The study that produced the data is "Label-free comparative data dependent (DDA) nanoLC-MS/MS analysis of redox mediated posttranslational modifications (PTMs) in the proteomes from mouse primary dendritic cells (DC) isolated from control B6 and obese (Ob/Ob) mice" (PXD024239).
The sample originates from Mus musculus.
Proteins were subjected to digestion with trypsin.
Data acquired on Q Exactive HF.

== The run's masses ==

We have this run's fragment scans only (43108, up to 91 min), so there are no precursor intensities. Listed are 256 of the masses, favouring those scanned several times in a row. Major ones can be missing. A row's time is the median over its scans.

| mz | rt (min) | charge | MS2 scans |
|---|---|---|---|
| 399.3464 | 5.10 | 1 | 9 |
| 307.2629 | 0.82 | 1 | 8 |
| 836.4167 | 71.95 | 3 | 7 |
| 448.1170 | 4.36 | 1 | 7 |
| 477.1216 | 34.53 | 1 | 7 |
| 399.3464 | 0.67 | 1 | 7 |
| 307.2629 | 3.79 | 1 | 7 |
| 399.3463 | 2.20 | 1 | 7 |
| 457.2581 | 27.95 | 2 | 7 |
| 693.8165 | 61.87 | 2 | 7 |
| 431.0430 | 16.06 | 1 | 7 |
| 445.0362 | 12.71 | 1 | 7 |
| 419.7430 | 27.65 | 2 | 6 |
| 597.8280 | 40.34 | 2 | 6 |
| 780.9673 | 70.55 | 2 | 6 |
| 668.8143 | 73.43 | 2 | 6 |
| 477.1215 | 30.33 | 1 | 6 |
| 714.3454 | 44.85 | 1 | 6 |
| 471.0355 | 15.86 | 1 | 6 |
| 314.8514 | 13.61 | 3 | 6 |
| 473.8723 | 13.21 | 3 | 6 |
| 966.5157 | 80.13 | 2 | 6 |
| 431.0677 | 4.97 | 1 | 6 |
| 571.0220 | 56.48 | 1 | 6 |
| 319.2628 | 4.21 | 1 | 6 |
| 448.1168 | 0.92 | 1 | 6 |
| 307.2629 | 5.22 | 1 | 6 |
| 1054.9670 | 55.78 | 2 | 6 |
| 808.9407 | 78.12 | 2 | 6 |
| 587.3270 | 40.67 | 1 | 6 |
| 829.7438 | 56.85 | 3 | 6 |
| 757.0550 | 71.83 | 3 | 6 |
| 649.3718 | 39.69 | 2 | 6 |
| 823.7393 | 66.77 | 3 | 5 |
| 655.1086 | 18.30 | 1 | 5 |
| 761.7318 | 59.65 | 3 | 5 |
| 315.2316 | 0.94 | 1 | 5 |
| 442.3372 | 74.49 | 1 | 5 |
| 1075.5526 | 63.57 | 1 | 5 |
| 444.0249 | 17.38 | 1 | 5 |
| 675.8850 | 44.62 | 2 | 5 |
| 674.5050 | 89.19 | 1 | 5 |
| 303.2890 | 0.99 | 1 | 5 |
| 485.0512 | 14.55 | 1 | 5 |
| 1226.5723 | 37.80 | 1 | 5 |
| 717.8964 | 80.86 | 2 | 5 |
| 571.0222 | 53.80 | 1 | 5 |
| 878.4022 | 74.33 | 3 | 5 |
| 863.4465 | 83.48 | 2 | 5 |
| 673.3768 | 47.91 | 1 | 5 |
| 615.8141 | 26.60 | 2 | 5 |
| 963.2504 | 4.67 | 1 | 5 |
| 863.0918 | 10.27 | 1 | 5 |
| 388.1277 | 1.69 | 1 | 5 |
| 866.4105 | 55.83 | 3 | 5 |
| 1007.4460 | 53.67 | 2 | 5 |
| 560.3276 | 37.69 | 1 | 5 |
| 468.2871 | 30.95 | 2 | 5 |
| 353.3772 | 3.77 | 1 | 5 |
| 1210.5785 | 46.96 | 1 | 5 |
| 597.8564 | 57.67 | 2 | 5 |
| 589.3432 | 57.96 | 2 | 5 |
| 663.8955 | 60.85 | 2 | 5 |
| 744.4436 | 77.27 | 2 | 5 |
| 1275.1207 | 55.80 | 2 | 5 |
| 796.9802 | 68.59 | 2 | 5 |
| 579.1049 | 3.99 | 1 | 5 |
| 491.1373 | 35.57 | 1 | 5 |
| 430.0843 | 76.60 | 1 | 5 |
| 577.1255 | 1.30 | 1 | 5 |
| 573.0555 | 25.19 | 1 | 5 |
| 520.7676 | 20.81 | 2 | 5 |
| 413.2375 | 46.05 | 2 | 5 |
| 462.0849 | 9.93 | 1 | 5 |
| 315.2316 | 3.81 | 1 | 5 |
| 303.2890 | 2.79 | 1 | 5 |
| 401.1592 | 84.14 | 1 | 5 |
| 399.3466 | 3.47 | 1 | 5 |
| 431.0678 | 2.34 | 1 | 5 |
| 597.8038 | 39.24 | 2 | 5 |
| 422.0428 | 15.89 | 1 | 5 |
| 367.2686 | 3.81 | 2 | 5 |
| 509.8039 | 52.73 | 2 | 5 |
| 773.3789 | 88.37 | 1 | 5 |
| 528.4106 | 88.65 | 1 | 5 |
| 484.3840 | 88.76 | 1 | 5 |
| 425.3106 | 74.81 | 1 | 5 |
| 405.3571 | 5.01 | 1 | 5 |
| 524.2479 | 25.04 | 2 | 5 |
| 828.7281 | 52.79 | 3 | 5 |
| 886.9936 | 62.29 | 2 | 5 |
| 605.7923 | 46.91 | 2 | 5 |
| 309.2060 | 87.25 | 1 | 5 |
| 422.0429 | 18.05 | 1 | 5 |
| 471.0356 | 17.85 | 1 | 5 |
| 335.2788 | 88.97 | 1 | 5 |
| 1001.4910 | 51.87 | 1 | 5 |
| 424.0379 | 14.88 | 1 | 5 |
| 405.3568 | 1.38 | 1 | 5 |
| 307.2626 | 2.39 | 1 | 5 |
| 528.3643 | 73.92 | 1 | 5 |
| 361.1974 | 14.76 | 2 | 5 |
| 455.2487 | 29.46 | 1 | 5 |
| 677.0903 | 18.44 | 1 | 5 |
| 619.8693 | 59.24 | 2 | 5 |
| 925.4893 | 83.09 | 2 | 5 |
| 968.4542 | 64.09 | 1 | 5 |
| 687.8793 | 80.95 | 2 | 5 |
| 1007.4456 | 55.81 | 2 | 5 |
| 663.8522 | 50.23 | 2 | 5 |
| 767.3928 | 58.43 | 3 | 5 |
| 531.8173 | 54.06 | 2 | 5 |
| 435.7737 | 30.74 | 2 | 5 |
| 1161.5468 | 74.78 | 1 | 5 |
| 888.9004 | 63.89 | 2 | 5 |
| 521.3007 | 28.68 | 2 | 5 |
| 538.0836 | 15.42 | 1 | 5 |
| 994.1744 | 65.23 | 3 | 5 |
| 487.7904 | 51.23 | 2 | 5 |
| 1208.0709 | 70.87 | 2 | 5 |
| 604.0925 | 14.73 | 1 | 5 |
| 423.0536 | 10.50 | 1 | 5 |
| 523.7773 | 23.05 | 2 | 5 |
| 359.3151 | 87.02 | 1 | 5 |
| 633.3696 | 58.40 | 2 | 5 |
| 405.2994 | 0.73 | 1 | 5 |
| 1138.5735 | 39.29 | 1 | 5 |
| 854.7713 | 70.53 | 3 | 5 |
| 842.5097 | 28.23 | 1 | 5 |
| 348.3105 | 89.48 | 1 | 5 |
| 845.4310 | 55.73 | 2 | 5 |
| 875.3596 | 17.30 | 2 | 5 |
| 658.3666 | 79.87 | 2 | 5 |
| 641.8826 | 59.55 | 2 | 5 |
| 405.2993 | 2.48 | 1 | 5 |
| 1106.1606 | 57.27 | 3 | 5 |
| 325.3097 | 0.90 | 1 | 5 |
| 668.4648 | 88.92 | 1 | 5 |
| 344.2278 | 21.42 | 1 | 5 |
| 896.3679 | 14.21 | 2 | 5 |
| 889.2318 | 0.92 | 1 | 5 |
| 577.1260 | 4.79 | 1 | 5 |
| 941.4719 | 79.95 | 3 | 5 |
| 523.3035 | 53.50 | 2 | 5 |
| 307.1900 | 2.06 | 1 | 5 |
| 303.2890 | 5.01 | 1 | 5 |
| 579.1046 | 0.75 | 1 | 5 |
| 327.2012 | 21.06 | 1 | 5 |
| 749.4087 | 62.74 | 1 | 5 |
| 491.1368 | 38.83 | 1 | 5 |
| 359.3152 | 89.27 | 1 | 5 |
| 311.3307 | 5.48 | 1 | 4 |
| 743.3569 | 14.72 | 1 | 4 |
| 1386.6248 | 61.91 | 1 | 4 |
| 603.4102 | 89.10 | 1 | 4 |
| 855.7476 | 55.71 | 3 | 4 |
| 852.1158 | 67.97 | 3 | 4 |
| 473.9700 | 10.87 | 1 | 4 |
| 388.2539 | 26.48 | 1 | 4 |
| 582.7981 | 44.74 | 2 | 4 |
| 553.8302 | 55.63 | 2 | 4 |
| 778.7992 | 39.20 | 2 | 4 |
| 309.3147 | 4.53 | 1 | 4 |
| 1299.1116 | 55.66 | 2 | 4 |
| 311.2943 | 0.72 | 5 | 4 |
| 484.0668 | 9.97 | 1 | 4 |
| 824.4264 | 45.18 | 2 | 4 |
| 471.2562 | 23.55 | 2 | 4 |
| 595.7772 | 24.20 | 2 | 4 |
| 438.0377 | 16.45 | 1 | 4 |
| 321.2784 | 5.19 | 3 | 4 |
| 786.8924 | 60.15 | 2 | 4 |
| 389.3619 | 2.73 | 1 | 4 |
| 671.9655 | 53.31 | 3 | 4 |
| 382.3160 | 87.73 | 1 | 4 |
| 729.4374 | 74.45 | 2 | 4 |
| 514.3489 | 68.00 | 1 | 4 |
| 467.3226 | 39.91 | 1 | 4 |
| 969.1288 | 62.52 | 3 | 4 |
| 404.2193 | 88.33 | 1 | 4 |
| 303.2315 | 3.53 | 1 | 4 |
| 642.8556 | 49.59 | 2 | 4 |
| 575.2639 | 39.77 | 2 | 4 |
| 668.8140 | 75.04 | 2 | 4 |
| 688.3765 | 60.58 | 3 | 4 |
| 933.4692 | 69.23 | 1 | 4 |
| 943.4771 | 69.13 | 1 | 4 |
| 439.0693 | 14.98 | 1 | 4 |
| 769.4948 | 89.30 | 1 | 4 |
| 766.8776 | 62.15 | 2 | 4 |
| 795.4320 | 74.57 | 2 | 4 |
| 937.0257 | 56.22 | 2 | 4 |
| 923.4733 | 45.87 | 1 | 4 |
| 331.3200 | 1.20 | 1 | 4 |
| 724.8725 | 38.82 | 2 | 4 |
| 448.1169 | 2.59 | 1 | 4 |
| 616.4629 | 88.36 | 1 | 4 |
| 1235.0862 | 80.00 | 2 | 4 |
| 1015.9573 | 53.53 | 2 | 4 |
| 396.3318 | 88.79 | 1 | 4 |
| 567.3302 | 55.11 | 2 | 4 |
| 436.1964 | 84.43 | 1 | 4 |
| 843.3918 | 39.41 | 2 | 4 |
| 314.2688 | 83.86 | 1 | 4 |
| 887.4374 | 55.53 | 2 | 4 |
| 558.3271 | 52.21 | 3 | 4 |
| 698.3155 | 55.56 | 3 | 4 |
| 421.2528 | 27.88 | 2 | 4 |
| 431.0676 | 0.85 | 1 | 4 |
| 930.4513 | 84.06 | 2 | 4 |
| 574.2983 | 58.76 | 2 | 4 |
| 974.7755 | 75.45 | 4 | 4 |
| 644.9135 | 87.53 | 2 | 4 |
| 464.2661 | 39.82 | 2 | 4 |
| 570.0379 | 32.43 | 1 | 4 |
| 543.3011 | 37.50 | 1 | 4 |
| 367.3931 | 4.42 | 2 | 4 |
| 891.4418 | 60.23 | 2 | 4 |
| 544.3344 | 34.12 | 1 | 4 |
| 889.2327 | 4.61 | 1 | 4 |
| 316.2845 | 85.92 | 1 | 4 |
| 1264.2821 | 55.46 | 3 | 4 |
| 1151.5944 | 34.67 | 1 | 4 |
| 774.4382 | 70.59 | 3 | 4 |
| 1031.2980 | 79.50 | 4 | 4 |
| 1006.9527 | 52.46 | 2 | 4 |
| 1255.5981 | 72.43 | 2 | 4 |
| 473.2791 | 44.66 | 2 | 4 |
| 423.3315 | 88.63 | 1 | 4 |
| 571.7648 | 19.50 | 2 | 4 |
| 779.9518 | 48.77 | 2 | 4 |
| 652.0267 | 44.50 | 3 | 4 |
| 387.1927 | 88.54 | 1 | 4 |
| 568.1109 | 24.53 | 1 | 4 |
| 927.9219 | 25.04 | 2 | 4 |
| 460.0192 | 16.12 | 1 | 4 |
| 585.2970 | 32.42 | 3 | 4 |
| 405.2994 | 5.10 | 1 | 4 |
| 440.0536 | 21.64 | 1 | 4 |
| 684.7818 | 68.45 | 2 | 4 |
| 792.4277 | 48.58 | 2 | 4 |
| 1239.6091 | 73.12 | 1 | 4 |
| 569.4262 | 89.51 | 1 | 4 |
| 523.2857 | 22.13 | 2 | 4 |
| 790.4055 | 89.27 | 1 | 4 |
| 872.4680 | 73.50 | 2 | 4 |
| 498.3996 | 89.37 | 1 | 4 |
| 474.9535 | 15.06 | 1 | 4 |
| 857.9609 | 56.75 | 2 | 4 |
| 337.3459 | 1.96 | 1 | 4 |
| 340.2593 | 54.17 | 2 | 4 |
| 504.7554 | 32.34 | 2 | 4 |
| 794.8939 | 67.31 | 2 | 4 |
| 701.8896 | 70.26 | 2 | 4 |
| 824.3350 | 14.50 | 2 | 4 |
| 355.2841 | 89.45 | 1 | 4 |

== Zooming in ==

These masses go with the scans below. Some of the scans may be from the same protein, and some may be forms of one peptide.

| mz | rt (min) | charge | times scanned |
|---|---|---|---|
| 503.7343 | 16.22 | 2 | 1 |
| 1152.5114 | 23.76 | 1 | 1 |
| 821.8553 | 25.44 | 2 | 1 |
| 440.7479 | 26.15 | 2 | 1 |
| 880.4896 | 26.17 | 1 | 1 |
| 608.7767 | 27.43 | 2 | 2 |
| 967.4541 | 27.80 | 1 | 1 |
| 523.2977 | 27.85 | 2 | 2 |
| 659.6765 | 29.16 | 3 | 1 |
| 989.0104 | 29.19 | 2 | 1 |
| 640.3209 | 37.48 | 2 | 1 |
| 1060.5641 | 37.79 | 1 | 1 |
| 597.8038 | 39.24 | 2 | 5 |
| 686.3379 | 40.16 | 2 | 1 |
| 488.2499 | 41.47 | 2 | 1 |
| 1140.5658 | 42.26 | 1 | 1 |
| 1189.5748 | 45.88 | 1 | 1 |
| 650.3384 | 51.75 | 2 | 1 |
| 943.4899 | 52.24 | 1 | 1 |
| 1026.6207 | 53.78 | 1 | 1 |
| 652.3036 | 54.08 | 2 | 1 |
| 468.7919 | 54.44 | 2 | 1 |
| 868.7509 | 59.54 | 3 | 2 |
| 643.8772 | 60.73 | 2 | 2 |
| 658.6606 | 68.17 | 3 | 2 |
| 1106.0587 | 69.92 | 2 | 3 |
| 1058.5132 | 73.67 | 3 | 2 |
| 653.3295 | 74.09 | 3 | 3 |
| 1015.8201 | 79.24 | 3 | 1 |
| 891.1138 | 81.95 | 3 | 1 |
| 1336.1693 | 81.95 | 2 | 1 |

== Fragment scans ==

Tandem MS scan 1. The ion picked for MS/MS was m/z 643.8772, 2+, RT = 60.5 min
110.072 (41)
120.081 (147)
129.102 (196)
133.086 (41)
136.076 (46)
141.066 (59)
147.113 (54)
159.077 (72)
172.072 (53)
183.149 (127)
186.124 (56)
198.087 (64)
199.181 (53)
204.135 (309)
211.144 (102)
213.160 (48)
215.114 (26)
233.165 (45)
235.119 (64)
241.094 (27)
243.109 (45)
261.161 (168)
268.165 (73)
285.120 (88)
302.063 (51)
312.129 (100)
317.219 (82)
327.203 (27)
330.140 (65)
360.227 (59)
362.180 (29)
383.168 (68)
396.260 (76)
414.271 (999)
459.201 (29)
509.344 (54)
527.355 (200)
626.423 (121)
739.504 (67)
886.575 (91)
Putative peptide: ASGGGAFLVLPLGK, firm
From: Coronin-1A (Coro1a, O89053)
Peak assignments:
y1: 147.113
y2: 204.135
y3: 317.219
y4: 414.271
y5: 527.355
y6: 626.423
y7: 739.504
y8: 886.575
b2: 159.077
b5: 330.140
y1-H2O: 129.102
y2-H2O: 186.124
y4-H2O: 396.260
b2-H2O: 141.066
b3-H2O: 198.087
b5-H2O: 312.129
b6-H2O: 383.168
int. GGG: 172.072
int. LP-CO: 183.149
int. LP: 211.144
int. LV: 213.160
int. FL-CO: 233.165
int. GGGA: 243.109
int. FL: 261.161
int. PLG: 268.165
int. FLV: 360.227
F immonium: 120.081

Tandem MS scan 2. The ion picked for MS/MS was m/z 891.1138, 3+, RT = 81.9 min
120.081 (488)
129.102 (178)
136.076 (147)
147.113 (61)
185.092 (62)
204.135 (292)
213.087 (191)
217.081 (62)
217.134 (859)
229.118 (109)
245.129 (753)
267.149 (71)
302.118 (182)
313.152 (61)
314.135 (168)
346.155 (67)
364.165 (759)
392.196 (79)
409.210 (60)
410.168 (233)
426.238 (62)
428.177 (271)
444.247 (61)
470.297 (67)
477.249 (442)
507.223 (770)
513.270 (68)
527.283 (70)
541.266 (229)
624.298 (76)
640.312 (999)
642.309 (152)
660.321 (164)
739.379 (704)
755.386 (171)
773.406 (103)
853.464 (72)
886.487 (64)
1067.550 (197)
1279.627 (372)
Putative peptide: LDTSSGVLLPFFDPDTNIVYLC[Carbamidomethyl]GK, firm
From: Coronin-1A (Coro1a, O89053)
Peak assignments:
y1: 147.113
y2: 204.135
y3: 364.165
y4: 477.249
y5: 640.312
y6: 739.379
y9: 1067.550
y11: 1279.627
b2: 229.118
b7: 660.321
b8: 773.406
b9: 886.487
y1-H2O: 129.102
y3-H2O: 346.155
b7-H2O: 642.309
b8-H2O: 755.386
int. DP-CO: 185.092
int. DP: 213.087
int. DT: 217.081
int. PF-CO: 217.134
int. PF: 245.129
int. PDT: 314.135
int. PFF: 392.196
int. FFD: 410.168
int. PDTN: 428.177
int. PFFD: 507.223
F immonium: 120.081
Y immonium: 136.076

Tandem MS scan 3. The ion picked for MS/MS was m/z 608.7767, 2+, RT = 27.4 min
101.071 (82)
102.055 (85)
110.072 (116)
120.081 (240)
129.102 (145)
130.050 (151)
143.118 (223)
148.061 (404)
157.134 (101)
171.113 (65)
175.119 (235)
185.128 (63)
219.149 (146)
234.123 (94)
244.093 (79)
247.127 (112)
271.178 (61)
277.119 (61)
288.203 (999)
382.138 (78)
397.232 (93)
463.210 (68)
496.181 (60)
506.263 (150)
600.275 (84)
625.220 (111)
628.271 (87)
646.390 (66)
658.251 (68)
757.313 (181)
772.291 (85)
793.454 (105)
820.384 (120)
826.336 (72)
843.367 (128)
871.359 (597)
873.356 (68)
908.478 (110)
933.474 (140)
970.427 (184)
Putative peptide: VFEDHENVVE, firm
From: Amyloid beta A4 precursor protein-binding family B member 1-interacting protein (Apbb1ip, Q8R5A3)
Peak assignments:
y1: 148.061
y2: 247.127
b5: 628.271
b6: 757.313
b7: 871.359
b8: 970.427
y1-H2O: 130.050
a2: 219.149
a5: 600.275
a7: 843.367
int. EDH: 382.138
int. DHEN: 496.181
E immonium: 102.055
H immonium: 110.072
F immonium: 120.081

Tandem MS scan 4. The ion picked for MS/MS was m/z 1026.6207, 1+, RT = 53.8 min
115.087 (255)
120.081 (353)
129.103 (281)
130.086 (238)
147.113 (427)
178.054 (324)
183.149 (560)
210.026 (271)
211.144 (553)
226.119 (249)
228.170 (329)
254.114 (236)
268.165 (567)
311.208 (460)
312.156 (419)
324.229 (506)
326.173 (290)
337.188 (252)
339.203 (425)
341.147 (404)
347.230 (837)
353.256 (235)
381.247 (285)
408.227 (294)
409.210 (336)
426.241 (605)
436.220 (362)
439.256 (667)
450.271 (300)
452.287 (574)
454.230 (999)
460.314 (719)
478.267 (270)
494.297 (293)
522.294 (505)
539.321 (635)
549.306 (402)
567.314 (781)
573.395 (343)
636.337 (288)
Putative peptide: DAGPLLISLK, firm
From: Coronin-1A (Coro1a, O89053)
Peak assignments:
y1: 147.113
y3: 347.230
y4: 460.314
y5: 573.395
b4: 341.147
b5: 454.230
b6: 567.314
y1-H2O: 129.103
b5-H2O: 436.220
b6-H2O: 549.306
a6: 539.321
int. AGP: 226.119
int. GPL: 268.165
int. PLL: 324.229
int. AGPL: 339.203
int. GPLL: 381.247

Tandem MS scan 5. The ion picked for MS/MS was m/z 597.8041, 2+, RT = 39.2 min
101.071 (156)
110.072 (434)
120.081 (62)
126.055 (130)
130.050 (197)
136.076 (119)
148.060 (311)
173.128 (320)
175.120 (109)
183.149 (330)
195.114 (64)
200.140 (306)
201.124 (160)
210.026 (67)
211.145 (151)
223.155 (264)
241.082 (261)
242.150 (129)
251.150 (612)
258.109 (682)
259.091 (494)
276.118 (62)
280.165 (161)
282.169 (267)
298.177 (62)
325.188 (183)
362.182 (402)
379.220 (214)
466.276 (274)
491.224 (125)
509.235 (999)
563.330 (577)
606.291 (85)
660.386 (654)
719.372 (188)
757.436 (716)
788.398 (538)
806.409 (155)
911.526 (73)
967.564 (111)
Putative peptide: HLEEPLSLQE, firm
From: Coronin-1A (Coro1a, O89053)
Peak assignments:
y1: 148.060
y2: 276.118
b2: 251.150
b4: 509.235
b5: 606.291
b6: 719.372
b7: 806.409
y1-H2O: 130.050
y2-H2O: 258.109
y2-NH3: 259.091
b3-H2O: 362.182
b4-H2O: 491.224
b7-H2O: 788.398
a2: 223.155
int. LS-CO: 173.128
int. PL-CO: 183.149
int. LS: 201.124
int. PL: 211.145
int. LQ: 242.150
int. PLS-H2O: 280.165
int. PLS: 298.177
Q immonium: 101.071
H immonium: 110.072

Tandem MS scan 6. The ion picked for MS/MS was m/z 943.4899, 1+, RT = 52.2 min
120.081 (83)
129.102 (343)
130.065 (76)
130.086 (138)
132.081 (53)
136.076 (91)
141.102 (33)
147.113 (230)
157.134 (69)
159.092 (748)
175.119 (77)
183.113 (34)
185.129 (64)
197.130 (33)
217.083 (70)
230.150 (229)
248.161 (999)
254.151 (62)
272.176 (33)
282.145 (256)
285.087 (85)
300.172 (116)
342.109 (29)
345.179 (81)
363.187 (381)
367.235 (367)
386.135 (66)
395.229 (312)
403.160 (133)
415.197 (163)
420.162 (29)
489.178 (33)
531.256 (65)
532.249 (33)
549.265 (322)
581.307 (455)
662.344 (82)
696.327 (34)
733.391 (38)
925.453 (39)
Putative peptide: [Gln->pyro-Glu]-QVALWDTK, firm
From: Coronin-1A (Coro1a, O89053)
Peak assignments:
y1: 147.113
y2: 248.161
y3: 363.187
y4: 549.265
y5: 662.344
y6: 733.391
b3: 282.145
b4: 395.229
b5: 581.307
y1-H2O: 129.102
y2-H2O: 230.150
y3-H2O: 345.179
y4-H2O: 531.256
a2: 183.113
a3: 254.151
a4: 367.235
int. AL-CO: 157.134
int. AL: 185.129
int. DT: 217.083
int. LW-CO: 272.176
int. LW: 300.172
int. WDT: 403.160
int. LWD: 415.197
W immonium: 159.092

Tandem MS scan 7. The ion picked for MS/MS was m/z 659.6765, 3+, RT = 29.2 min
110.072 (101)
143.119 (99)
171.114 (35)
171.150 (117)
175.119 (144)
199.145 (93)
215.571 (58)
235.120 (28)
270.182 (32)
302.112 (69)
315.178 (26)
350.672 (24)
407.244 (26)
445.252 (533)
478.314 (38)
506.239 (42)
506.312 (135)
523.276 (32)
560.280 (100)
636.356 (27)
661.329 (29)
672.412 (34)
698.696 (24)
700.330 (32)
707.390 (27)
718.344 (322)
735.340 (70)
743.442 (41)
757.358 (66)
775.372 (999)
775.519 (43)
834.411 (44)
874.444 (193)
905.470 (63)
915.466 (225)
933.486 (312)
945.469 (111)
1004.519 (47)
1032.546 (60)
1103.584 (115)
Putative peptide: VVAVHPGGDTVAVGGTDGNVR, firm
From: WD repeat-containing protein 1 (Wdr1, O88342)
Peak assignments:
y1: 175.119
y4: 445.252
y5: 560.280
y6: 661.329
y7: 718.344
y8: 775.372
y9: 874.444
y10: 945.469
b2: 199.145
b3: 270.182
b5: 506.312
b10: 933.486
b11: 1032.546
b12: 1103.584
y7-H2O: 700.330
y7-H2O(2+): 350.672
y8-H2O: 757.358
b10-H2O: 915.466
a2: 171.150
a5: 478.314
int. VA-CO: 143.119
int. VA: 171.114
int. HP: 235.120
int. VAVH: 407.244
H immonium: 110.072

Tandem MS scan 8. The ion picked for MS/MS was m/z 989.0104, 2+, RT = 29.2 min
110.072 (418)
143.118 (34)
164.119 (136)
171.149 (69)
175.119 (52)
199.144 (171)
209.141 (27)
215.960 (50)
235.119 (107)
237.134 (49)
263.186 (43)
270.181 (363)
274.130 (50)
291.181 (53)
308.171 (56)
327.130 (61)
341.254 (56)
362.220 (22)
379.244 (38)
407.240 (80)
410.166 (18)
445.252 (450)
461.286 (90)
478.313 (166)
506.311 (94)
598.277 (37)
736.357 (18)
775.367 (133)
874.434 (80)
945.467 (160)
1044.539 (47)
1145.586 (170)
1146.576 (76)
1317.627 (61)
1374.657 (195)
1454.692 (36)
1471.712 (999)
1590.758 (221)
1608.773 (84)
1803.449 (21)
Same neutral mass as scan 7, in a different charge state and at about the same time. Recurring here: scan 7's b2, b3, b5, y1, y4, y8, y9 and y10.
Putative peptide: VVAVHPGGDTVAVGGTDGNVR, firm
From: WD repeat-containing protein 1 (Wdr1, O88342)
Peak assignments:
y1: 175.119
y4: 445.252
y8: 775.367
y9: 874.434
y10: 945.467
y11: 1044.539
y12: 1145.586
y14: 1317.627
y15: 1374.657
y16: 1471.712
y16(2+): 736.357
y17: 1608.773
b2: 199.144
b3: 270.181
b5: 506.311
y16-NH3: 1454.692
y17-H2O: 1590.758
a2: 171.149
a5: 478.313
int. VH-CO: 209.141
int. HP: 235.119
int. VH: 237.134
int. AVH: 308.171
int. PGGD: 327.130
int. VAVH: 407.240
H immonium: 110.072

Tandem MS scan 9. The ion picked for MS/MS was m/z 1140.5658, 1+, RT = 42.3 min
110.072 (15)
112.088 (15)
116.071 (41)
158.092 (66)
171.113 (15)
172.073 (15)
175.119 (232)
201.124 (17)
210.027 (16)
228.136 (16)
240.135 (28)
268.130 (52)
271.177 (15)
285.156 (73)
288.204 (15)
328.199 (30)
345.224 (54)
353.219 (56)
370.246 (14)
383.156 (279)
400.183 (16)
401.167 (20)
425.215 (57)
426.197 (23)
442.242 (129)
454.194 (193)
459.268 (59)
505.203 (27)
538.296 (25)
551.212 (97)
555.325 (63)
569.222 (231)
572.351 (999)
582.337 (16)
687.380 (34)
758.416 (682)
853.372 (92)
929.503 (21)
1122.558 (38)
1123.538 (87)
Putative peptide: [Gln->pyro-Glu]-QGVDADINGLR, firm
From: Keratin, type I cytoskeletal 9 (KRT9, P35527, Homo sapiens) (or a close relative), a common contaminant
Peak assignments:
y1: 175.119
y2: 288.204
y3: 345.224
y4: 459.268
y5: 572.351
y6: 687.380
y7: 758.416
b3: 268.130
b4: 383.156
b5: 454.194
b6: 569.222
b9: 853.372
y5-NH3: 555.325
b6-H2O: 551.212
a3: 240.135
a5: 426.197
precursor-H2O: 1122.558
precursor-NH3: 1123.538
int. GL: 171.113
int. NG: 172.073
int. IN: 228.136
int. ING: 285.156
int. DING: 400.183
int. VDAD: 401.167
R-NH3 immonium: 112.088

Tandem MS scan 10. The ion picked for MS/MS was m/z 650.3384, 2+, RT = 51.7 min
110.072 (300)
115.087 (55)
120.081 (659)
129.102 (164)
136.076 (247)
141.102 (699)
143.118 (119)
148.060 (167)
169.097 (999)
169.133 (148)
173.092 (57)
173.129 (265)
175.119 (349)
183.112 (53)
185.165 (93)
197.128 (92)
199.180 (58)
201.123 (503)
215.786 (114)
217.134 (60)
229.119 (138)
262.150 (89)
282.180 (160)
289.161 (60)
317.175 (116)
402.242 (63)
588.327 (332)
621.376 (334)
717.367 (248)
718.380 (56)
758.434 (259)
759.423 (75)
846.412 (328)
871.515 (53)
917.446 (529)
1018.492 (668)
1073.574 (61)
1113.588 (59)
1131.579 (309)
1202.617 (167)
Putative peptide: PALTAEEWLGGR, firm
From: Coronin-1A (Coro1a, O89053)
Peak assignments:
y1: 175.119
y3: 289.161
y4: 402.242
y5: 588.327
y6: 717.367
y7: 846.412
y8: 917.446
y9: 1018.492
y10: 1131.579
y11: 1202.617
b2: 169.097
b3: 282.180
a2: 141.102
int. TA: 173.092

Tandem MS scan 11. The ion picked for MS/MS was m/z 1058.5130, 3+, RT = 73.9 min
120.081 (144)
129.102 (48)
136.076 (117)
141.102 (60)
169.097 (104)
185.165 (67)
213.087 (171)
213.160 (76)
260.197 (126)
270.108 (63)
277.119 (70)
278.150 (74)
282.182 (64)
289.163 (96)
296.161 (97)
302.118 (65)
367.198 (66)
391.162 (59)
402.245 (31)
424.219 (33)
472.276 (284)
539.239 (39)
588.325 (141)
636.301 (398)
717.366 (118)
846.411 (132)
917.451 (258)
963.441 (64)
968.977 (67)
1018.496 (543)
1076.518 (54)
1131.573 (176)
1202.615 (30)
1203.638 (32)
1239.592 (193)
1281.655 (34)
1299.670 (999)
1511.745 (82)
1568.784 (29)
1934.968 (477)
Relative to scan 10, this peptide measures about 1873.85 Da heavier. The peaks in common include that scan's y4, y5, y6, y7, y8, y9, y10 and y11.
Putative peptide: KSDLFQEDLYPPTAGPDPALTAEEWLGGR, good
From: Coronin-1A (Coro1a, O89053)
Peak assignments:
y3: 289.163
y4: 402.245
y5: 588.325
y6: 717.366
y7: 846.411
y8: 917.451
y9: 1018.496
y10: 1131.573
y11: 1202.615
y12: 1299.670
y14: 1511.745
y15: 1568.784
y19: 1934.968
b5(2+): 296.161
b8: 963.441
b9: 1076.518
b10: 1239.592
y12-H2O: 1281.655
int. PA-CO: 141.102
int. PA: 169.097
int. PD: 213.087
int. GPD: 270.108
int. PAL: 282.182
int. PPTA: 367.198
int. PPTAG: 424.219
F immonium: 120.081
Y immonium: 136.076

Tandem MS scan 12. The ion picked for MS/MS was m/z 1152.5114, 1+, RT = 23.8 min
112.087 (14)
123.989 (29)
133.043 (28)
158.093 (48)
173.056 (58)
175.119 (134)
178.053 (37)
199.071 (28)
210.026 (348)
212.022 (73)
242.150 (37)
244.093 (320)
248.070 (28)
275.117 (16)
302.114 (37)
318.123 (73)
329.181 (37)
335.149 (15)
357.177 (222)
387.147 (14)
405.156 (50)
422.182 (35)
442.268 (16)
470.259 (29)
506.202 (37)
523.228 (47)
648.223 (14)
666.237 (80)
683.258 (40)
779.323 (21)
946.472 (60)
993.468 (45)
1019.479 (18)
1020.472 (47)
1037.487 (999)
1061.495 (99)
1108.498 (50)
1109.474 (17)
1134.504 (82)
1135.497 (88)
Putative peptide: DGALIC[Carbamidomethyl]TSC[Carbamidomethyl]R, firm
From: Coronin-1A (Coro1a, O89053)
Peak assignments:
y1: 175.119
y2: 335.149
y3: 422.182
y4: 523.228
y5: 683.258
y9: 1037.487
b2: 173.056
b3: 244.093
b4: 357.177
b5: 470.259
y5-NH3: 666.237
y6-NH3: 779.323
y9-H2O: 1019.479
y9-NH3: 1020.472
a4: 329.181
a5: 442.268
precursor-H2O: 1134.504
precursor-NH3: 1135.497
int. GAL: 242.150
int. SC[Carbamidomethyl]: 248.070
R-NH3 immonium: 112.087
C(cam) immonium: 133.043

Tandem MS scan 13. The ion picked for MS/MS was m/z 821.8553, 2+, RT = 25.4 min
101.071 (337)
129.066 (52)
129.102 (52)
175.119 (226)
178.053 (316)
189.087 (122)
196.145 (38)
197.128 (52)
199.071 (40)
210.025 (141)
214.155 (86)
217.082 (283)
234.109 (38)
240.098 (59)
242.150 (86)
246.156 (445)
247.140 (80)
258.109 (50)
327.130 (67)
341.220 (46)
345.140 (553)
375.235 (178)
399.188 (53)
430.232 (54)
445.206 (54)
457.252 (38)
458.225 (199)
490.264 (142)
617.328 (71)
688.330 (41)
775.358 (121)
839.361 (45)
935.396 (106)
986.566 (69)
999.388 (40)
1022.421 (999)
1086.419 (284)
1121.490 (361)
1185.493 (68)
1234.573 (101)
Putative peptide: SEQLVSC[Carbamidomethyl]SM[Oxidation]DDTVR, firm
From: WD repeat-containing protein 1 (Wdr1, O88342)
Peak assignments:
y1: 175.119
y3: 375.235
y4: 490.264
y7: 839.361
y8: 999.388
y9: 1086.419
y10: 1185.493
b2: 217.082
b3: 345.140
b4: 458.225
y6-CH4SO: 688.330
y7-CH4SO: 775.358
y9-CH4SO: 1022.421
y10-CH4SO: 1121.490
y11-CH4SO: 1234.573
b2-H2O: 199.071
b3-H2O: 327.130
a2: 189.087
a4: 430.232
int. QLV: 341.220
Q immonium: 101.071

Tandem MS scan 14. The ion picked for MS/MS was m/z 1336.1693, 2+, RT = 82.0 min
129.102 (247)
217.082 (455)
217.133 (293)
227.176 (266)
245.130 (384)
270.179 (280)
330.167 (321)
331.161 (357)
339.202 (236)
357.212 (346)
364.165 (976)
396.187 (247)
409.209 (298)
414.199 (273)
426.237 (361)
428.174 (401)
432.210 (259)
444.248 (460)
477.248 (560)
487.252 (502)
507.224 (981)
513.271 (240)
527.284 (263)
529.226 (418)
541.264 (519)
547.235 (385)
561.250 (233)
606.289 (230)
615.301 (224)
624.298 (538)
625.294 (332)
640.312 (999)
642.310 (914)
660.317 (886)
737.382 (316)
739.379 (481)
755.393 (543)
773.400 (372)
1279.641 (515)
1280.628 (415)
The same neutral mass as scan 2, in a different charge state and at about the same time. The peaks in common include scan 2's b7, b8, y3, y4, y5, y6 and y11.
Putative peptide: LDTSSGVLLPFFDPDTNIVYLC[Carbamidomethyl]GK, good
From: Coronin-1A (Coro1a, O89053)
Peak assignments:
y3: 364.165
y4: 477.248
y5: 640.312
y6: 739.379
y11: 1279.641
b3: 330.167
b6: 561.250
b7: 660.317
b8: 773.400
y1-H2O: 129.102
b7-H2O: 642.310
b8-H2O: 755.393
int. GVL: 270.179
int. SSGV: 331.161
int. SGVL: 357.212
int. PDTN: 428.174
int. PFFD: 507.224
int. PDTNI: 541.264

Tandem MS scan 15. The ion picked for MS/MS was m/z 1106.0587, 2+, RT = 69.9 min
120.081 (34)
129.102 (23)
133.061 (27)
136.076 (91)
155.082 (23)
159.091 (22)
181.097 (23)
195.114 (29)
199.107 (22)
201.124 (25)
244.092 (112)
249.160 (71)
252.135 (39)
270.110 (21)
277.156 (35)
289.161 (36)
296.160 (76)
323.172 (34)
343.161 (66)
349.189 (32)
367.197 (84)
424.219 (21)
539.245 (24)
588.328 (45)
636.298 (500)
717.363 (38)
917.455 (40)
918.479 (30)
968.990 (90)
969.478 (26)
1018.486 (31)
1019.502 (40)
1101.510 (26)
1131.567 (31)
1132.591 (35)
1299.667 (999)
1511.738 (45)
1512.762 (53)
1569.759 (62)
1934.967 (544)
Against scan 10, this peptide measures about 911.44 Da heavier. Recurring here: scan 10's y3, y5, y6, y8, y9 and y10.
Putative peptide: LYPPTAGPDPALTAEEWLGGR, good
From: Coronin-1A (Coro1a, O89053)
Peak assignments:
y3: 289.161
y5: 588.328
y6: 717.363
y8: 917.455
y9: 1018.486
y10: 1131.567
y12: 1299.667
y14: 1511.738
y19: 1934.967
b2: 277.156
a2: 249.160
int. GP: 155.082
int. PT-H2O: 181.097
int. PP: 195.114
int. PT: 199.107
int. GPD: 270.110
int. PPT: 296.160
int. PPTA: 367.197
int. PPTAG: 424.219
int. PTAGPD: 539.245
Y immonium: 136.076
W immonium: 159.091

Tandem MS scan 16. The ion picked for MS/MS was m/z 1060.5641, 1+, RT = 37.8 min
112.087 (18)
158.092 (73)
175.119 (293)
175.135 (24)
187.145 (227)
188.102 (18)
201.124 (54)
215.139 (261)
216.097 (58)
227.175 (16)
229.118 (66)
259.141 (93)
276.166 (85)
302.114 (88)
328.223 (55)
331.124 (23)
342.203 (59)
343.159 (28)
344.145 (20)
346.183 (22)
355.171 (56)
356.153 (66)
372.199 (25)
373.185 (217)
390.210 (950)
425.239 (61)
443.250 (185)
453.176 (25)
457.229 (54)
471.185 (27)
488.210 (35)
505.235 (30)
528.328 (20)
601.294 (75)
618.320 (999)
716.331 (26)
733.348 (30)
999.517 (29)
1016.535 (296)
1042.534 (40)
Putative peptide: TLLDIDNTR, firm
From: Keratin, type I cytoskeletal 9 (KRT9, P35527, Homo sapiens) (or a close relative), a common contaminant
Peak assignments:
y1: 175.119
y2: 276.166
y3: 390.210
y4: 505.235
y5: 618.320
y6: 733.348
b2: 215.139
b3: 328.223
b4: 443.250
y3-H2O: 372.199
y4-NH3: 488.210
y5-NH3: 601.294
b4-H2O: 425.239
a2: 187.145
int. NT-CO: 188.102
int. LD-CO: 201.124
int. NT: 216.097
int. LL: 227.175
int. LD: 229.118
int. DNT: 331.124
int. LLD: 342.203
int. IDN: 343.159
int. DID: 344.145
int. LDID: 457.229
R-NH3 immonium: 112.087

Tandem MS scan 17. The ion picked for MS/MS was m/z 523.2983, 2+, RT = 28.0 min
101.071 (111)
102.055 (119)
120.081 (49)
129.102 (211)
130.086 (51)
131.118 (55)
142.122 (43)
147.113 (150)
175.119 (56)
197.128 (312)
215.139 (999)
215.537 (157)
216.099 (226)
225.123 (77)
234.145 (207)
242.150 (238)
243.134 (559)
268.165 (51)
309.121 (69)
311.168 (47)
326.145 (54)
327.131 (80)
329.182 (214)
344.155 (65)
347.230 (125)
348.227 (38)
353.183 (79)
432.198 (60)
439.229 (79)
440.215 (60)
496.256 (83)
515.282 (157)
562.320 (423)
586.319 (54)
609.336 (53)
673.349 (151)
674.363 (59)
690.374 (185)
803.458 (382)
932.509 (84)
Putative peptide: IELQSQLSK, firm
From: Keratin, type I cytoskeletal 9 (KRT9, P35527, Homo sapiens) (or a close relative), a common contaminant
Peak assignments:
y1: 147.113
y2: 234.145
y3: 347.230
y5: 562.320
y6: 690.374
y7: 803.458
y8: 932.509
b2: 243.134
y1-H2O: 129.102
y1-NH3: 130.086
y6-NH3: 673.349
b2-H2O: 225.123
a2: 215.139
int. QS: 216.099
int. LQ: 242.150
int. QSQ-H2O: 326.145
int. LQS: 329.182
int. QSQ: 344.155
Q immonium: 101.071
E immonium: 102.055

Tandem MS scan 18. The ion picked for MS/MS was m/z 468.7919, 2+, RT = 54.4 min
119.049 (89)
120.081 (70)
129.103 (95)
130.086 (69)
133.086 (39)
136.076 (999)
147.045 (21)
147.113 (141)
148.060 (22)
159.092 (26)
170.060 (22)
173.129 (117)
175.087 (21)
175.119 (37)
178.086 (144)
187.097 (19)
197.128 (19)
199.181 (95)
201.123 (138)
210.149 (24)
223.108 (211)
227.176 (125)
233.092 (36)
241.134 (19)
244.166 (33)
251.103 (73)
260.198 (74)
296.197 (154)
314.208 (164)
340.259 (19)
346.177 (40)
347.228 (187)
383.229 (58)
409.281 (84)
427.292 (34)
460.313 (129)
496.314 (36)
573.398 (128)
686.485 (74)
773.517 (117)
Putative peptide: YSLLLSIK, firm
From: Keratin, type I cytoskeletal 9 (KRT9, P35527, Homo sapiens) (or a close relative), a common contaminant
Peak assignments:
y1: 147.113
y2: 260.198
y3: 347.228
y4: 460.313
y5: 573.398
y6: 686.485
y7: 773.517
b2: 251.103
y1-H2O: 129.103
y1-NH3: 130.086
b2-H2O: 233.092
b3-H2O: 346.177
a2: 223.108
int. SL-CO: 173.129
int. LL-CO: 199.181
int. SL: 201.123
int. LL: 227.176
int. SLL-H2O: 296.197
int. SLL: 314.208
int. LLL: 340.259
int. SLLL: 427.292
Y immonium: 136.076

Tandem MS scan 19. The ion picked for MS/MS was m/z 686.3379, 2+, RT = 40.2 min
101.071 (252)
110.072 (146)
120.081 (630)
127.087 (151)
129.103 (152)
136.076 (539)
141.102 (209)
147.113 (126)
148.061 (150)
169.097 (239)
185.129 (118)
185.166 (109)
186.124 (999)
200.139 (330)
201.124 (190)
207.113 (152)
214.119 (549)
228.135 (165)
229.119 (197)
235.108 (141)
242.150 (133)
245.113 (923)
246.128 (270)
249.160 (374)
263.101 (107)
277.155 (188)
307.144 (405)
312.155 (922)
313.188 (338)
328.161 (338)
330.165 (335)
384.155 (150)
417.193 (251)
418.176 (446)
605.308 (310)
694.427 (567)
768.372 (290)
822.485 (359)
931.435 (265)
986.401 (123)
Putative peptide: NVNIYYGIQC[Carbamidomethyl]K, firm
From: Amyloid beta A4 precursor protein-binding family B member 1-interacting protein (Apbb1ip, Q8R5A3)
Peak assignments:
y1: 147.113
y2: 307.144
y5: 605.308
y6: 768.372
y7: 931.435
b2: 214.119
b3: 328.161
y1-H2O: 129.103
y3-H2O: 417.193
y3-NH3: 418.176
a2: 186.124
int. YYG: 384.155
Q immonium: 101.071
Y immonium: 136.076

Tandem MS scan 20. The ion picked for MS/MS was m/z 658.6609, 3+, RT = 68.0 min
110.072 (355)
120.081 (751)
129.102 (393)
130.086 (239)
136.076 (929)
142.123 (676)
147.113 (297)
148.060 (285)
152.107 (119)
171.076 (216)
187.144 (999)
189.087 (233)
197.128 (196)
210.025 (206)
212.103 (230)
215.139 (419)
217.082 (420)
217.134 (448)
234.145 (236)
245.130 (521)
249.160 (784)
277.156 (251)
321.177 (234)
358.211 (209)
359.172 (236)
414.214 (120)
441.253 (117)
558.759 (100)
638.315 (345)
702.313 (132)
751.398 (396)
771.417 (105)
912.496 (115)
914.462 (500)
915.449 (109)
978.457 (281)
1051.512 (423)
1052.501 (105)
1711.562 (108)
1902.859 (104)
Putative peptide: ITSEAPFLHYLSM[Oxidation]FSSK, good
From: Coronin-1A (Coro1a, O89053)
Peak assignments:
y1: 147.113
y2: 234.145
y3: 321.177
y6: 702.313
y8: 978.457
b2: 215.139
y1-H2O: 129.102
y1-NH3: 130.086
y6-CH4SO: 638.315
y7-CH4SO: 751.398
y8-CH4SO: 914.462
b2-H2O: 197.128
a2: 187.144
int. PFL: 358.211
int. LHY: 414.214
int. PFLHYL: 771.417
H immonium: 110.072
F immonium: 120.081
Y immonium: 136.076

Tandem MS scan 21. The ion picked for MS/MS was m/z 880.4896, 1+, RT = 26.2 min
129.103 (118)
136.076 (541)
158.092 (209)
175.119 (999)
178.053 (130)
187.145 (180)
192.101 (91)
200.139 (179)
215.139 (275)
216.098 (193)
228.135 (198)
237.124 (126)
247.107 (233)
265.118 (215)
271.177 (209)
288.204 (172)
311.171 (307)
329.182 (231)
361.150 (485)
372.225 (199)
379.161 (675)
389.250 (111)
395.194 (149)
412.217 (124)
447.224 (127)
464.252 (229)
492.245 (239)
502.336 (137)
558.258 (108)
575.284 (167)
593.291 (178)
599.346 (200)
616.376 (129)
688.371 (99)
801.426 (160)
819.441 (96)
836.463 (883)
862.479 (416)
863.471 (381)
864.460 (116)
Putative peptide: YTNLTLR, firm
From: WD repeat-containing protein 1 (Wdr1, O88342)
Peak assignments:
y1: 175.119
y2: 288.204
y3: 389.250
y4: 502.336
y5: 616.376
b2: 265.118
b3: 379.161
b4: 492.245
b5: 593.291
y5-NH3: 599.346
b5-H2O: 575.284
b6-H2O: 688.371
a2: 237.124
a4: 464.252
precursor-H2O: 862.479
precursor-NH3: 863.471
int. LT-CO: 187.145
int. NL-CO: 200.139
int. LT: 215.139
int. TN: 216.098
int. NL: 228.135
int. TNL-H2O: 311.171
int. TNL: 329.182
Y immonium: 136.076

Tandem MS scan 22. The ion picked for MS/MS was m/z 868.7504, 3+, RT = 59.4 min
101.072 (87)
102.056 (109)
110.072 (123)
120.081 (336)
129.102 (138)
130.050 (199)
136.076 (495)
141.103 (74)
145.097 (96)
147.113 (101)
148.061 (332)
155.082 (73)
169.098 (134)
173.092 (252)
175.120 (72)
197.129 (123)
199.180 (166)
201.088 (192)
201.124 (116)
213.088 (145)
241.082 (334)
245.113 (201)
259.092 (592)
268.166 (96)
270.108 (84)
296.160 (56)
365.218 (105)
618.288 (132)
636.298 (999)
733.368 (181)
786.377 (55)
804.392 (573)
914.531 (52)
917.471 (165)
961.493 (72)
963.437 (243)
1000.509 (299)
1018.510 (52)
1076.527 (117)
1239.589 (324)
Compared with scan 11, the neutral mass is about 569.29 Da lighter. Shared peaks include that scan's b5(2+), b8, b9 and b10.
Putative peptide: KSDLFQEDLYPPTAGPDPALTAEE, tentative
From: Coronin-1A (Coro1a, O89053), if the peptide is right
Peak assignments:
y1: 148.061
b5(2+): 296.160
b8: 963.437
b9: 1076.527
b10: 1239.589
y1-H2O: 130.050
y2-H2O: 259.092
int. GPD: 270.108
Q immonium: 101.072
E immonium: 102.056
F immonium: 120.081
Y immonium: 136.076

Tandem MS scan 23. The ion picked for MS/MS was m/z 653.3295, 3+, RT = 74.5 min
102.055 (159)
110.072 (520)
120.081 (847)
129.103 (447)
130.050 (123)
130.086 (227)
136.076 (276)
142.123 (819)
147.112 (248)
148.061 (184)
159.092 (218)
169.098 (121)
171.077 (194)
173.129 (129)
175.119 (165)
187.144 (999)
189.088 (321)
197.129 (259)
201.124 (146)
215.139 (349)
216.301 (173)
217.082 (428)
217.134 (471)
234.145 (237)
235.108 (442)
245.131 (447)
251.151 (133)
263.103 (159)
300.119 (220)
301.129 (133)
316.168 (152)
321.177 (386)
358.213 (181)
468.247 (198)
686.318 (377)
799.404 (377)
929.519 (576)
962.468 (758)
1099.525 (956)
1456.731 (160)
Relative to scan 20, this peptide measures about 15.99 Da lighter. The peaks in common include that scan's b2, y1, y2 and y3. Shifted by that mass: that scan's y6 to 686.318, y8 to 962.468.
Putative peptide: ITSEAPFLHYLSMFSSK, firm
From: Coronin-1A (Coro1a, O89053)
Peak assignments:
y1: 147.112
y2: 234.145
y3: 321.177
y4: 468.247
y6: 686.318
y7: 799.404
y8: 962.468
y9: 1099.525
y12: 1456.731
b2: 215.139
y1-H2O: 129.103
y1-NH3: 130.086
b2-H2O: 197.129
a2: 187.144
int. AP: 169.098
int. TS-H2O: 171.077
int. LS-CO: 173.129
int. TS: 189.088
int. LS: 201.124
int. SE: 217.082
int. PF-CO: 217.134
int. FS: 235.108
int. PF: 245.131
int. LH: 251.151
int. HY: 301.129
int. APF: 316.168
int. PFL: 358.213
E immonium: 102.055
H immonium: 110.072
F immonium: 120.081
Y immonium: 136.076

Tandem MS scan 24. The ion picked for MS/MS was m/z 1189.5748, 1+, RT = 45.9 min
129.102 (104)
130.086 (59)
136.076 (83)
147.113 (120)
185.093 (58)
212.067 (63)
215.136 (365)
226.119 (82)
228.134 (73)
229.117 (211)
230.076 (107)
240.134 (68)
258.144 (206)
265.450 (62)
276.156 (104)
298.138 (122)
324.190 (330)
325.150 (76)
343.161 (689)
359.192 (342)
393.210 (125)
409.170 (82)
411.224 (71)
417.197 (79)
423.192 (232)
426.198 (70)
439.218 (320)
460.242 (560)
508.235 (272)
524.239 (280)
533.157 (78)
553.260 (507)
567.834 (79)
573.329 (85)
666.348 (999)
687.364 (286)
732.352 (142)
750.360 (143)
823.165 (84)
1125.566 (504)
Putative peptide: [Gln->pyro-Glu]-QVLDNLTM[Oxidation]EK, firm
From: Keratin, type I cytoskeletal 9 (KRT9, P35527, Homo sapiens) (or a close relative), a common contaminant
Peak assignments:
y1: 147.113
y2: 276.156
y3: 423.192
y4: 524.239
b3: 324.190
b4: 439.218
b5: 553.260
b6: 666.348
y1-H2O: 129.102
y2-H2O: 258.144
y3-CH4SO: 359.192
y4-CH4SO: 460.242
y6-CH4SO: 687.364
b7-NH3: 750.360
a4: 411.224
int. LDN: 343.161

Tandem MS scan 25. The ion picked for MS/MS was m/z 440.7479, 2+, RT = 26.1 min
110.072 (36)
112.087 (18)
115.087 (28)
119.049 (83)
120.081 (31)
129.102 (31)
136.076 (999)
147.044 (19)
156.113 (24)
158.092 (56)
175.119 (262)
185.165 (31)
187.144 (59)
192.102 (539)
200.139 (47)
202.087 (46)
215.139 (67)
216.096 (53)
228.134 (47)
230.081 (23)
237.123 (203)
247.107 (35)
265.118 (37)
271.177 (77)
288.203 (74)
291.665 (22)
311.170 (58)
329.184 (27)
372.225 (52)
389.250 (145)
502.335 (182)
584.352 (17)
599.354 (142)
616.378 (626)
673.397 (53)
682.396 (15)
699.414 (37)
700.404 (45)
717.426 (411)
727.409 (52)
Same neutral mass as scan 21, at another charge and at about the same time. Recurring here: that scan's b2, y1, y2, y3, y4 and y5.
Putative peptide: YTNLTLR, firm
From: WD repeat-containing protein 1 (Wdr1, O88342)
Peak assignments:
y1: 175.119
y2: 288.203
y3: 389.250
y4: 502.335
y5: 616.378
y6: 717.426
b2: 265.118
y1-NH3: 158.092
y2-NH3: 271.177
y3-NH3: 372.225
y5-NH3: 599.354
y6-H2O: 699.414
y6-NH3: 700.404
b2-H2O: 247.107
a2: 237.123
int. LT-CO: 187.144
int. NL-CO: 200.139
int. LT: 215.139
int. TN: 216.096
int. NL: 228.134
int. TNL-H2O: 311.170
int. TNL: 329.184
R-NH3 immonium: 112.087
Y immonium: 136.076

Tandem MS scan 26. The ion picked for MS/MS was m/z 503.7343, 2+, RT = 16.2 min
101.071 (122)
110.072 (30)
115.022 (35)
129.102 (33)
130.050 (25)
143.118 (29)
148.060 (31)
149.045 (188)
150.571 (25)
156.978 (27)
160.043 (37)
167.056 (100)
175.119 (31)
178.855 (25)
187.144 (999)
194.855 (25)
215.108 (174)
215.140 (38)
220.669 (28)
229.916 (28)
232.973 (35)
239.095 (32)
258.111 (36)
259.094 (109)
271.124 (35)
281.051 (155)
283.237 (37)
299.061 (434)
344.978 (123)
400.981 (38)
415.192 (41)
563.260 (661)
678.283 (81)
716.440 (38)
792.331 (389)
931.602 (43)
Putative peptide: TLNDMRQE, firm
From: Keratin, type I cytoskeletal 9 (KRT9, P35527, Homo sapiens) (or a close relative), a common contaminant
Peak assignments:
y1: 148.060
y4: 563.260
y5: 678.283
y6: 792.331
b2: 215.140
y1-H2O: 130.050
y2-H2O: 258.111
y2-NH3: 259.094
y3-NH3: 415.192
a2: 187.144
Q immonium: 101.071

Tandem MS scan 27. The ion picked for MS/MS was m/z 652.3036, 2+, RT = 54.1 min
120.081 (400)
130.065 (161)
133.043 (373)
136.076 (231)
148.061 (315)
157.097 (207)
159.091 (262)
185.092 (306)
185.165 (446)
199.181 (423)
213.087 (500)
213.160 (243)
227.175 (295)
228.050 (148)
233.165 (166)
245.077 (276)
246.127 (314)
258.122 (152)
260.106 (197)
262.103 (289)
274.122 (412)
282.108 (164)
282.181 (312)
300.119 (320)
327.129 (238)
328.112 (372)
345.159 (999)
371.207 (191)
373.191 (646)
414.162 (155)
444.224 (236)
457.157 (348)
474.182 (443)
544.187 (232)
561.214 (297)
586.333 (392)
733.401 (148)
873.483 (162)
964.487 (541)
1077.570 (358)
Putative peptide: IVC[Carbamidomethyl]LAWSPDNE, firm
From: WD repeat-containing protein 1 (Wdr1, O88342)
Peak assignments:
y1: 148.061
y2: 262.103
y4: 474.182
y5: 561.214
b2: 213.160
b3: 373.191
y2-NH3: 245.077
y4-NH3: 457.157
y5-NH3: 544.187
a2: 185.165
int. SPD-H2O: 282.108
int. SPD: 300.119
int. PDN: 327.129
int. C[Carbamidomethyl]LA: 345.159
int. LAW: 371.207
int. SPDN: 414.162
C(cam) immonium: 133.043
W immonium: 159.091

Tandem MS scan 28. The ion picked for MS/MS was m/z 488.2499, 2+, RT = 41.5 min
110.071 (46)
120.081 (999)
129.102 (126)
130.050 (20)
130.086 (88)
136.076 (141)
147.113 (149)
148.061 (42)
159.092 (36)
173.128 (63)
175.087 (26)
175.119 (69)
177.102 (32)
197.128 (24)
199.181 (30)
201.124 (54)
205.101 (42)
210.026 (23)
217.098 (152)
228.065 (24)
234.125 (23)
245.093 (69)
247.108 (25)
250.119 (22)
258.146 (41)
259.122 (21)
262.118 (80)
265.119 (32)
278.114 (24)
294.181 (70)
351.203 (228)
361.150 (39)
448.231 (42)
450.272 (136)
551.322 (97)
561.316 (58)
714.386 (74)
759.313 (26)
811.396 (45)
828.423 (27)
Putative peptide: FNYTVGFK, firm
From: Amyloid beta A4 precursor protein-binding family B member 1-interacting protein (Apbb1ip, Q8R5A3)
Peak assignments:
y1: 147.113
y2: 294.181
y3: 351.203
y4: 450.272
y5: 551.322
y6: 714.386
y7: 828.423
b2: 262.118
y1-H2O: 129.102
y1-NH3: 130.086
y7-NH3: 811.396
b2-NH3: 245.093
a2: 234.125
int. TV-CO: 173.128
int. TV: 201.124
int. YT-H2O: 247.108
int. NY-CO: 250.119
int. TVG: 258.146
int. YT: 265.119
int. NY: 278.114
F immonium: 120.081
Y immonium: 136.076

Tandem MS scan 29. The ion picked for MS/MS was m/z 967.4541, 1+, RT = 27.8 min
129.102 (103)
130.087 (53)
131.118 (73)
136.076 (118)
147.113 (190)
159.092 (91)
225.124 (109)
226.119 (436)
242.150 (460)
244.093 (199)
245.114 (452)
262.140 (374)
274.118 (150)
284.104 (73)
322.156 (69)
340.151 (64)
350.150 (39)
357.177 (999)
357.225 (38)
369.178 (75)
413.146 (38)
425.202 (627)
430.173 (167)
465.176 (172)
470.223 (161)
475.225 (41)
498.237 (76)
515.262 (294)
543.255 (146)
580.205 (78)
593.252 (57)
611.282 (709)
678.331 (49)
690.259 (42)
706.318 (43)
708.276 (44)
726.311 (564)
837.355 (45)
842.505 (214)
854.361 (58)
Putative peptide: IQDWYDK, firm
From: Keratin, type I cytoskeletal 9 (KRT9, P35527, Homo sapiens) (or a close relative), a common contaminant
Peak assignments:
y1: 147.113
y2: 262.140
y3: 425.202
y4: 611.282
y5: 726.311
y6: 854.361
b2: 242.150
b3: 357.177
b4: 543.255
b5: 706.318
y1-H2O: 129.102
a4: 515.262
int. QD: 244.093
int. WY-CO: 322.156
int. WY: 350.150
int. QDW: 430.173
int. DWY: 465.176
int. DWYD: 580.205
Y immonium: 136.076
W immonium: 159.092

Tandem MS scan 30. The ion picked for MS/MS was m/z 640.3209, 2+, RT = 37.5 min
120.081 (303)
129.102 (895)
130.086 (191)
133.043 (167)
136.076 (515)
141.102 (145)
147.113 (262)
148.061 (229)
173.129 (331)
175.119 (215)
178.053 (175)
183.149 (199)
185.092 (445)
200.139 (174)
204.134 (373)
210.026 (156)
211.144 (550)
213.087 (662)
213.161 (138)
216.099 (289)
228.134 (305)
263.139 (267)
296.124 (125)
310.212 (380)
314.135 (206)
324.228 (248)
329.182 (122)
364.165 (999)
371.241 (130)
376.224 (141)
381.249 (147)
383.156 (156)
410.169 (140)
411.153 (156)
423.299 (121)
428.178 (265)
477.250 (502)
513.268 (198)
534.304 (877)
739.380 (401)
Compared with scan 2, this peptide measures about 1391.69 Da lighter. Recurring here: that scan's y1, y2, y3, y4 and y6.
Putative peptide: PDTNIVYLC[Carbamidomethyl]GK, firm
From: Coronin-1A (Coro1a, O89053)
Peak assignments:
y1: 147.113
y2: 204.134
y3: 364.165
y4: 477.250
y6: 739.380
b2: 213.087
b3: 314.135
b4: 428.178
y1-H2O: 129.102
y1-NH3: 130.086
b3-H2O: 296.124
b4-H2O: 410.169
b4-NH3: 411.153
a2: 185.092
int. NI-CO: 200.139
int. IV: 213.161
int. TN: 216.099
int. NI: 228.134
int. VY: 263.139
int. TNI: 329.182
int. IVY: 376.224
C(cam) immonium: 133.043
Y immonium: 136.076

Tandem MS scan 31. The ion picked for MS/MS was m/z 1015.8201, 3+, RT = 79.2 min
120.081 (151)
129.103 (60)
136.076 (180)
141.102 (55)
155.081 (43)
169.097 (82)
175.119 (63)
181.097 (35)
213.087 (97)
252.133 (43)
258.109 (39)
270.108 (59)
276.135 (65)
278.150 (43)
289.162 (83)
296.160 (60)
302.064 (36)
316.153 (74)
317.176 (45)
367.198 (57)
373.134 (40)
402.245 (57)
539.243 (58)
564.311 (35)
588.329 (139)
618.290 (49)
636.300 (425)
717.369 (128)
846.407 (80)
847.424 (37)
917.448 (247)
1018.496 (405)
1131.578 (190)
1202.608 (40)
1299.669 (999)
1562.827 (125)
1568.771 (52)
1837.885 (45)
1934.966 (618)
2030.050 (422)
Compared with scan 11, this peptide measures about 128.08 Da lighter. Shared peaks include scan 11's y7, y8, y9, y10, y11, y12, y15 and y19.
Putative peptide: SDLFQEDLYPPTAGPDPALTAEEWLGGR, firm
From: Coronin-1A (Coro1a, O89053)
Peak assignments:
y1: 175.119
y3: 289.162
y4: 402.245
y5: 588.329
y6: 717.369
y7: 846.407
y8: 917.448
y9: 1018.496
y10: 1131.578
y11: 1202.608
y12: 1299.669
y15: 1568.771
y19: 1934.966
b3: 316.153
int. PA-CO: 141.102
int. GP: 155.081
int. PA: 169.097
int. PD: 213.087
int. QE: 258.109
int. GPD: 270.108
int. FQ: 276.135
int. PPT-H2O: 278.150
int. PPT: 296.160
int. PPTA: 367.198
int. QED: 373.134
int. PTAGPD: 539.243
F immonium: 120.081
Y immonium: 136.076

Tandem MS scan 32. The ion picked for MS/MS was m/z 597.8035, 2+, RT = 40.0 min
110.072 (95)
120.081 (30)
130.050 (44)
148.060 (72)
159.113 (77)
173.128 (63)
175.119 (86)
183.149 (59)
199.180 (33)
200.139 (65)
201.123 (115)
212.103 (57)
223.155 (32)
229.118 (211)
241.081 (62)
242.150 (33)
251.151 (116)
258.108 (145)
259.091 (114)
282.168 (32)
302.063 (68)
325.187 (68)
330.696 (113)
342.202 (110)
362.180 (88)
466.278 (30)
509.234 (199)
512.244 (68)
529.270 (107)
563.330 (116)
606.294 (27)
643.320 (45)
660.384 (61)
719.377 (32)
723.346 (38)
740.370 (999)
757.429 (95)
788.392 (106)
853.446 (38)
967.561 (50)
The same precursor as scan 5. The peaks in common include that scan's b2, b4, b5, b6 and y1.
Putative peptide: HLEEPLSLQE, firm
From: Coronin-1A (Coro1a, O89053)
Peak assignments:
y1: 148.060
b2: 251.151
b4: 509.234
b5: 606.294
b6: 719.377
y1-H2O: 130.050
y2-H2O: 258.108
y2-NH3: 259.091
b3-H2O: 362.180
b7-H2O: 788.392
a2: 223.155
H immonium: 110.072

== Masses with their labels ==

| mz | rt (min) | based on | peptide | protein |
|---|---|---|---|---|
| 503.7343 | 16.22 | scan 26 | TLNDMRQE | KRT9 of Homo sapiens (or a close relative), a contaminant |
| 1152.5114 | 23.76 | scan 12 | DGALIC[Carbamidomethyl]TSC[Carbamidomethyl]R | Coro1a |
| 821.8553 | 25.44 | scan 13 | SEQLVSC[Carbamidomethyl]SM[Oxidation]DDTVR | Wdr1 |
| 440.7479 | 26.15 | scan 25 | YTNLTLR | Wdr1 |
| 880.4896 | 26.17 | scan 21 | YTNLTLR | Wdr1 |
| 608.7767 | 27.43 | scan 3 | VFEDHENVVE | Apbb1ip |
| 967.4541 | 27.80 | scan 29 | IQDWYDK | KRT9 of Homo sapiens (or a close relative), a contaminant |
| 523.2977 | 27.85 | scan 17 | IELQSQLSK | KRT9 of Homo sapiens (or a close relative), a contaminant |
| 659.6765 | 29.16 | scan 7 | VVAVHPGGDTVAVGGTDGNVR | Wdr1 |
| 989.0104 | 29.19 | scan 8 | VVAVHPGGDTVAVGGTDGNVR | Wdr1 |
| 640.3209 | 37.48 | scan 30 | PDTNIVYLC[Carbamidomethyl]GK | Coro1a |
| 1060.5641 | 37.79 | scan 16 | TLLDIDNTR | KRT9 of Homo sapiens (or a close relative), a contaminant |
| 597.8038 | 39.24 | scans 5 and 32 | HLEEPLSLQE | Coro1a |
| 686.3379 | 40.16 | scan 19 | NVNIYYGIQC[Carbamidomethyl]K | Apbb1ip |
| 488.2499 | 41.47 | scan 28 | FNYTVGFK | Apbb1ip |
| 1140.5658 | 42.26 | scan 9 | [Gln->pyro-Glu]-QGVDADINGLR | KRT9 of Homo sapiens (or a close relative), a contaminant |
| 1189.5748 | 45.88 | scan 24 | [Gln->pyro-Glu]-QVLDNLTM[Oxidation]EK | KRT9 of Homo sapiens (or a close relative), a contaminant |
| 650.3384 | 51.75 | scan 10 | PALTAEEWLGGR | Coro1a |
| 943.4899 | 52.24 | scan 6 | [Gln->pyro-Glu]-QVALWDTK | Coro1a |
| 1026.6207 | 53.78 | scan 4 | DAGPLLISLK | Coro1a |
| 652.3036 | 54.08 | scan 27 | IVC[Carbamidomethyl]LAWSPDNE | Wdr1 |
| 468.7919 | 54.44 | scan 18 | YSLLLSIK | KRT9 of Homo sapiens (or a close relative), a contaminant |
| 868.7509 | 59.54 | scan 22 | KSDLFQEDLYPPTAGPDPALTAEE (uncertain) | Coro1a, if the peptide is right |
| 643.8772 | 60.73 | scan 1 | ASGGGAFLVLPLGK | Coro1a |
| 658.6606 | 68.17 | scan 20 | ITSEAPFLHYLSM[Oxidation]FSSK | Coro1a |
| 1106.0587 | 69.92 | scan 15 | LYPPTAGPDPALTAEEWLGGR | Coro1a |
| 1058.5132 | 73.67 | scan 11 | KSDLFQEDLYPPTAGPDPALTAEEWLGGR | Coro1a |
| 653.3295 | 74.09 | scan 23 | ITSEAPFLHYLSMFSSK | Coro1a |
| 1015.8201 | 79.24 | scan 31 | SDLFQEDLYPPTAGPDPALTAEEWLGGR | Coro1a |
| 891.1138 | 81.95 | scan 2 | LDTSSGVLLPFFDPDTNIVYLC[Carbamidomethyl]GK | Coro1a |
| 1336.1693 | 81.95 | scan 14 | LDTSSGVLLPFFDPDTNIVYLC[Carbamidomethyl]GK | Coro1a |

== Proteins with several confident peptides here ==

- Scans 1, 2, 4, 5, 6, 10, 11, 12, 14, 15, 20, 23, 30, 31 and 32: 12 peptides of Coronin-1A (Coro1a, O89053). These scans cover residues 53-66, 187-196, 246-287, 297-313 and 355-393 of its 461 residues. Scan 22 may belong here too.
- Scans 3, 19 and 28: 3 peptides of Amyloid beta A4 precursor protein-binding family B member 1-interacting protein (Apbb1ip, Q8R5A3). These scans cover residues 43-50, 236-245 and 364-374 of its 670 residues.
- Scans 7, 8, 13, 21, 25 and 27: 4 peptides of WD repeat-containing protein 1 (Wdr1, O88342). These scans cover residues 376-396, 450-470 and 535-545 of its 606 residues.
- Scans 9, 16, 17, 18, 24, 26 and 29: 7 peptides of Keratin, type I cytoskeletal 9 (KRT9, P35527, Homo sapiens), a common contaminant. These scans cover residues 185-191, 225-233, 251-271, 322-329, 382-390 and 437-444 of its 623 residues.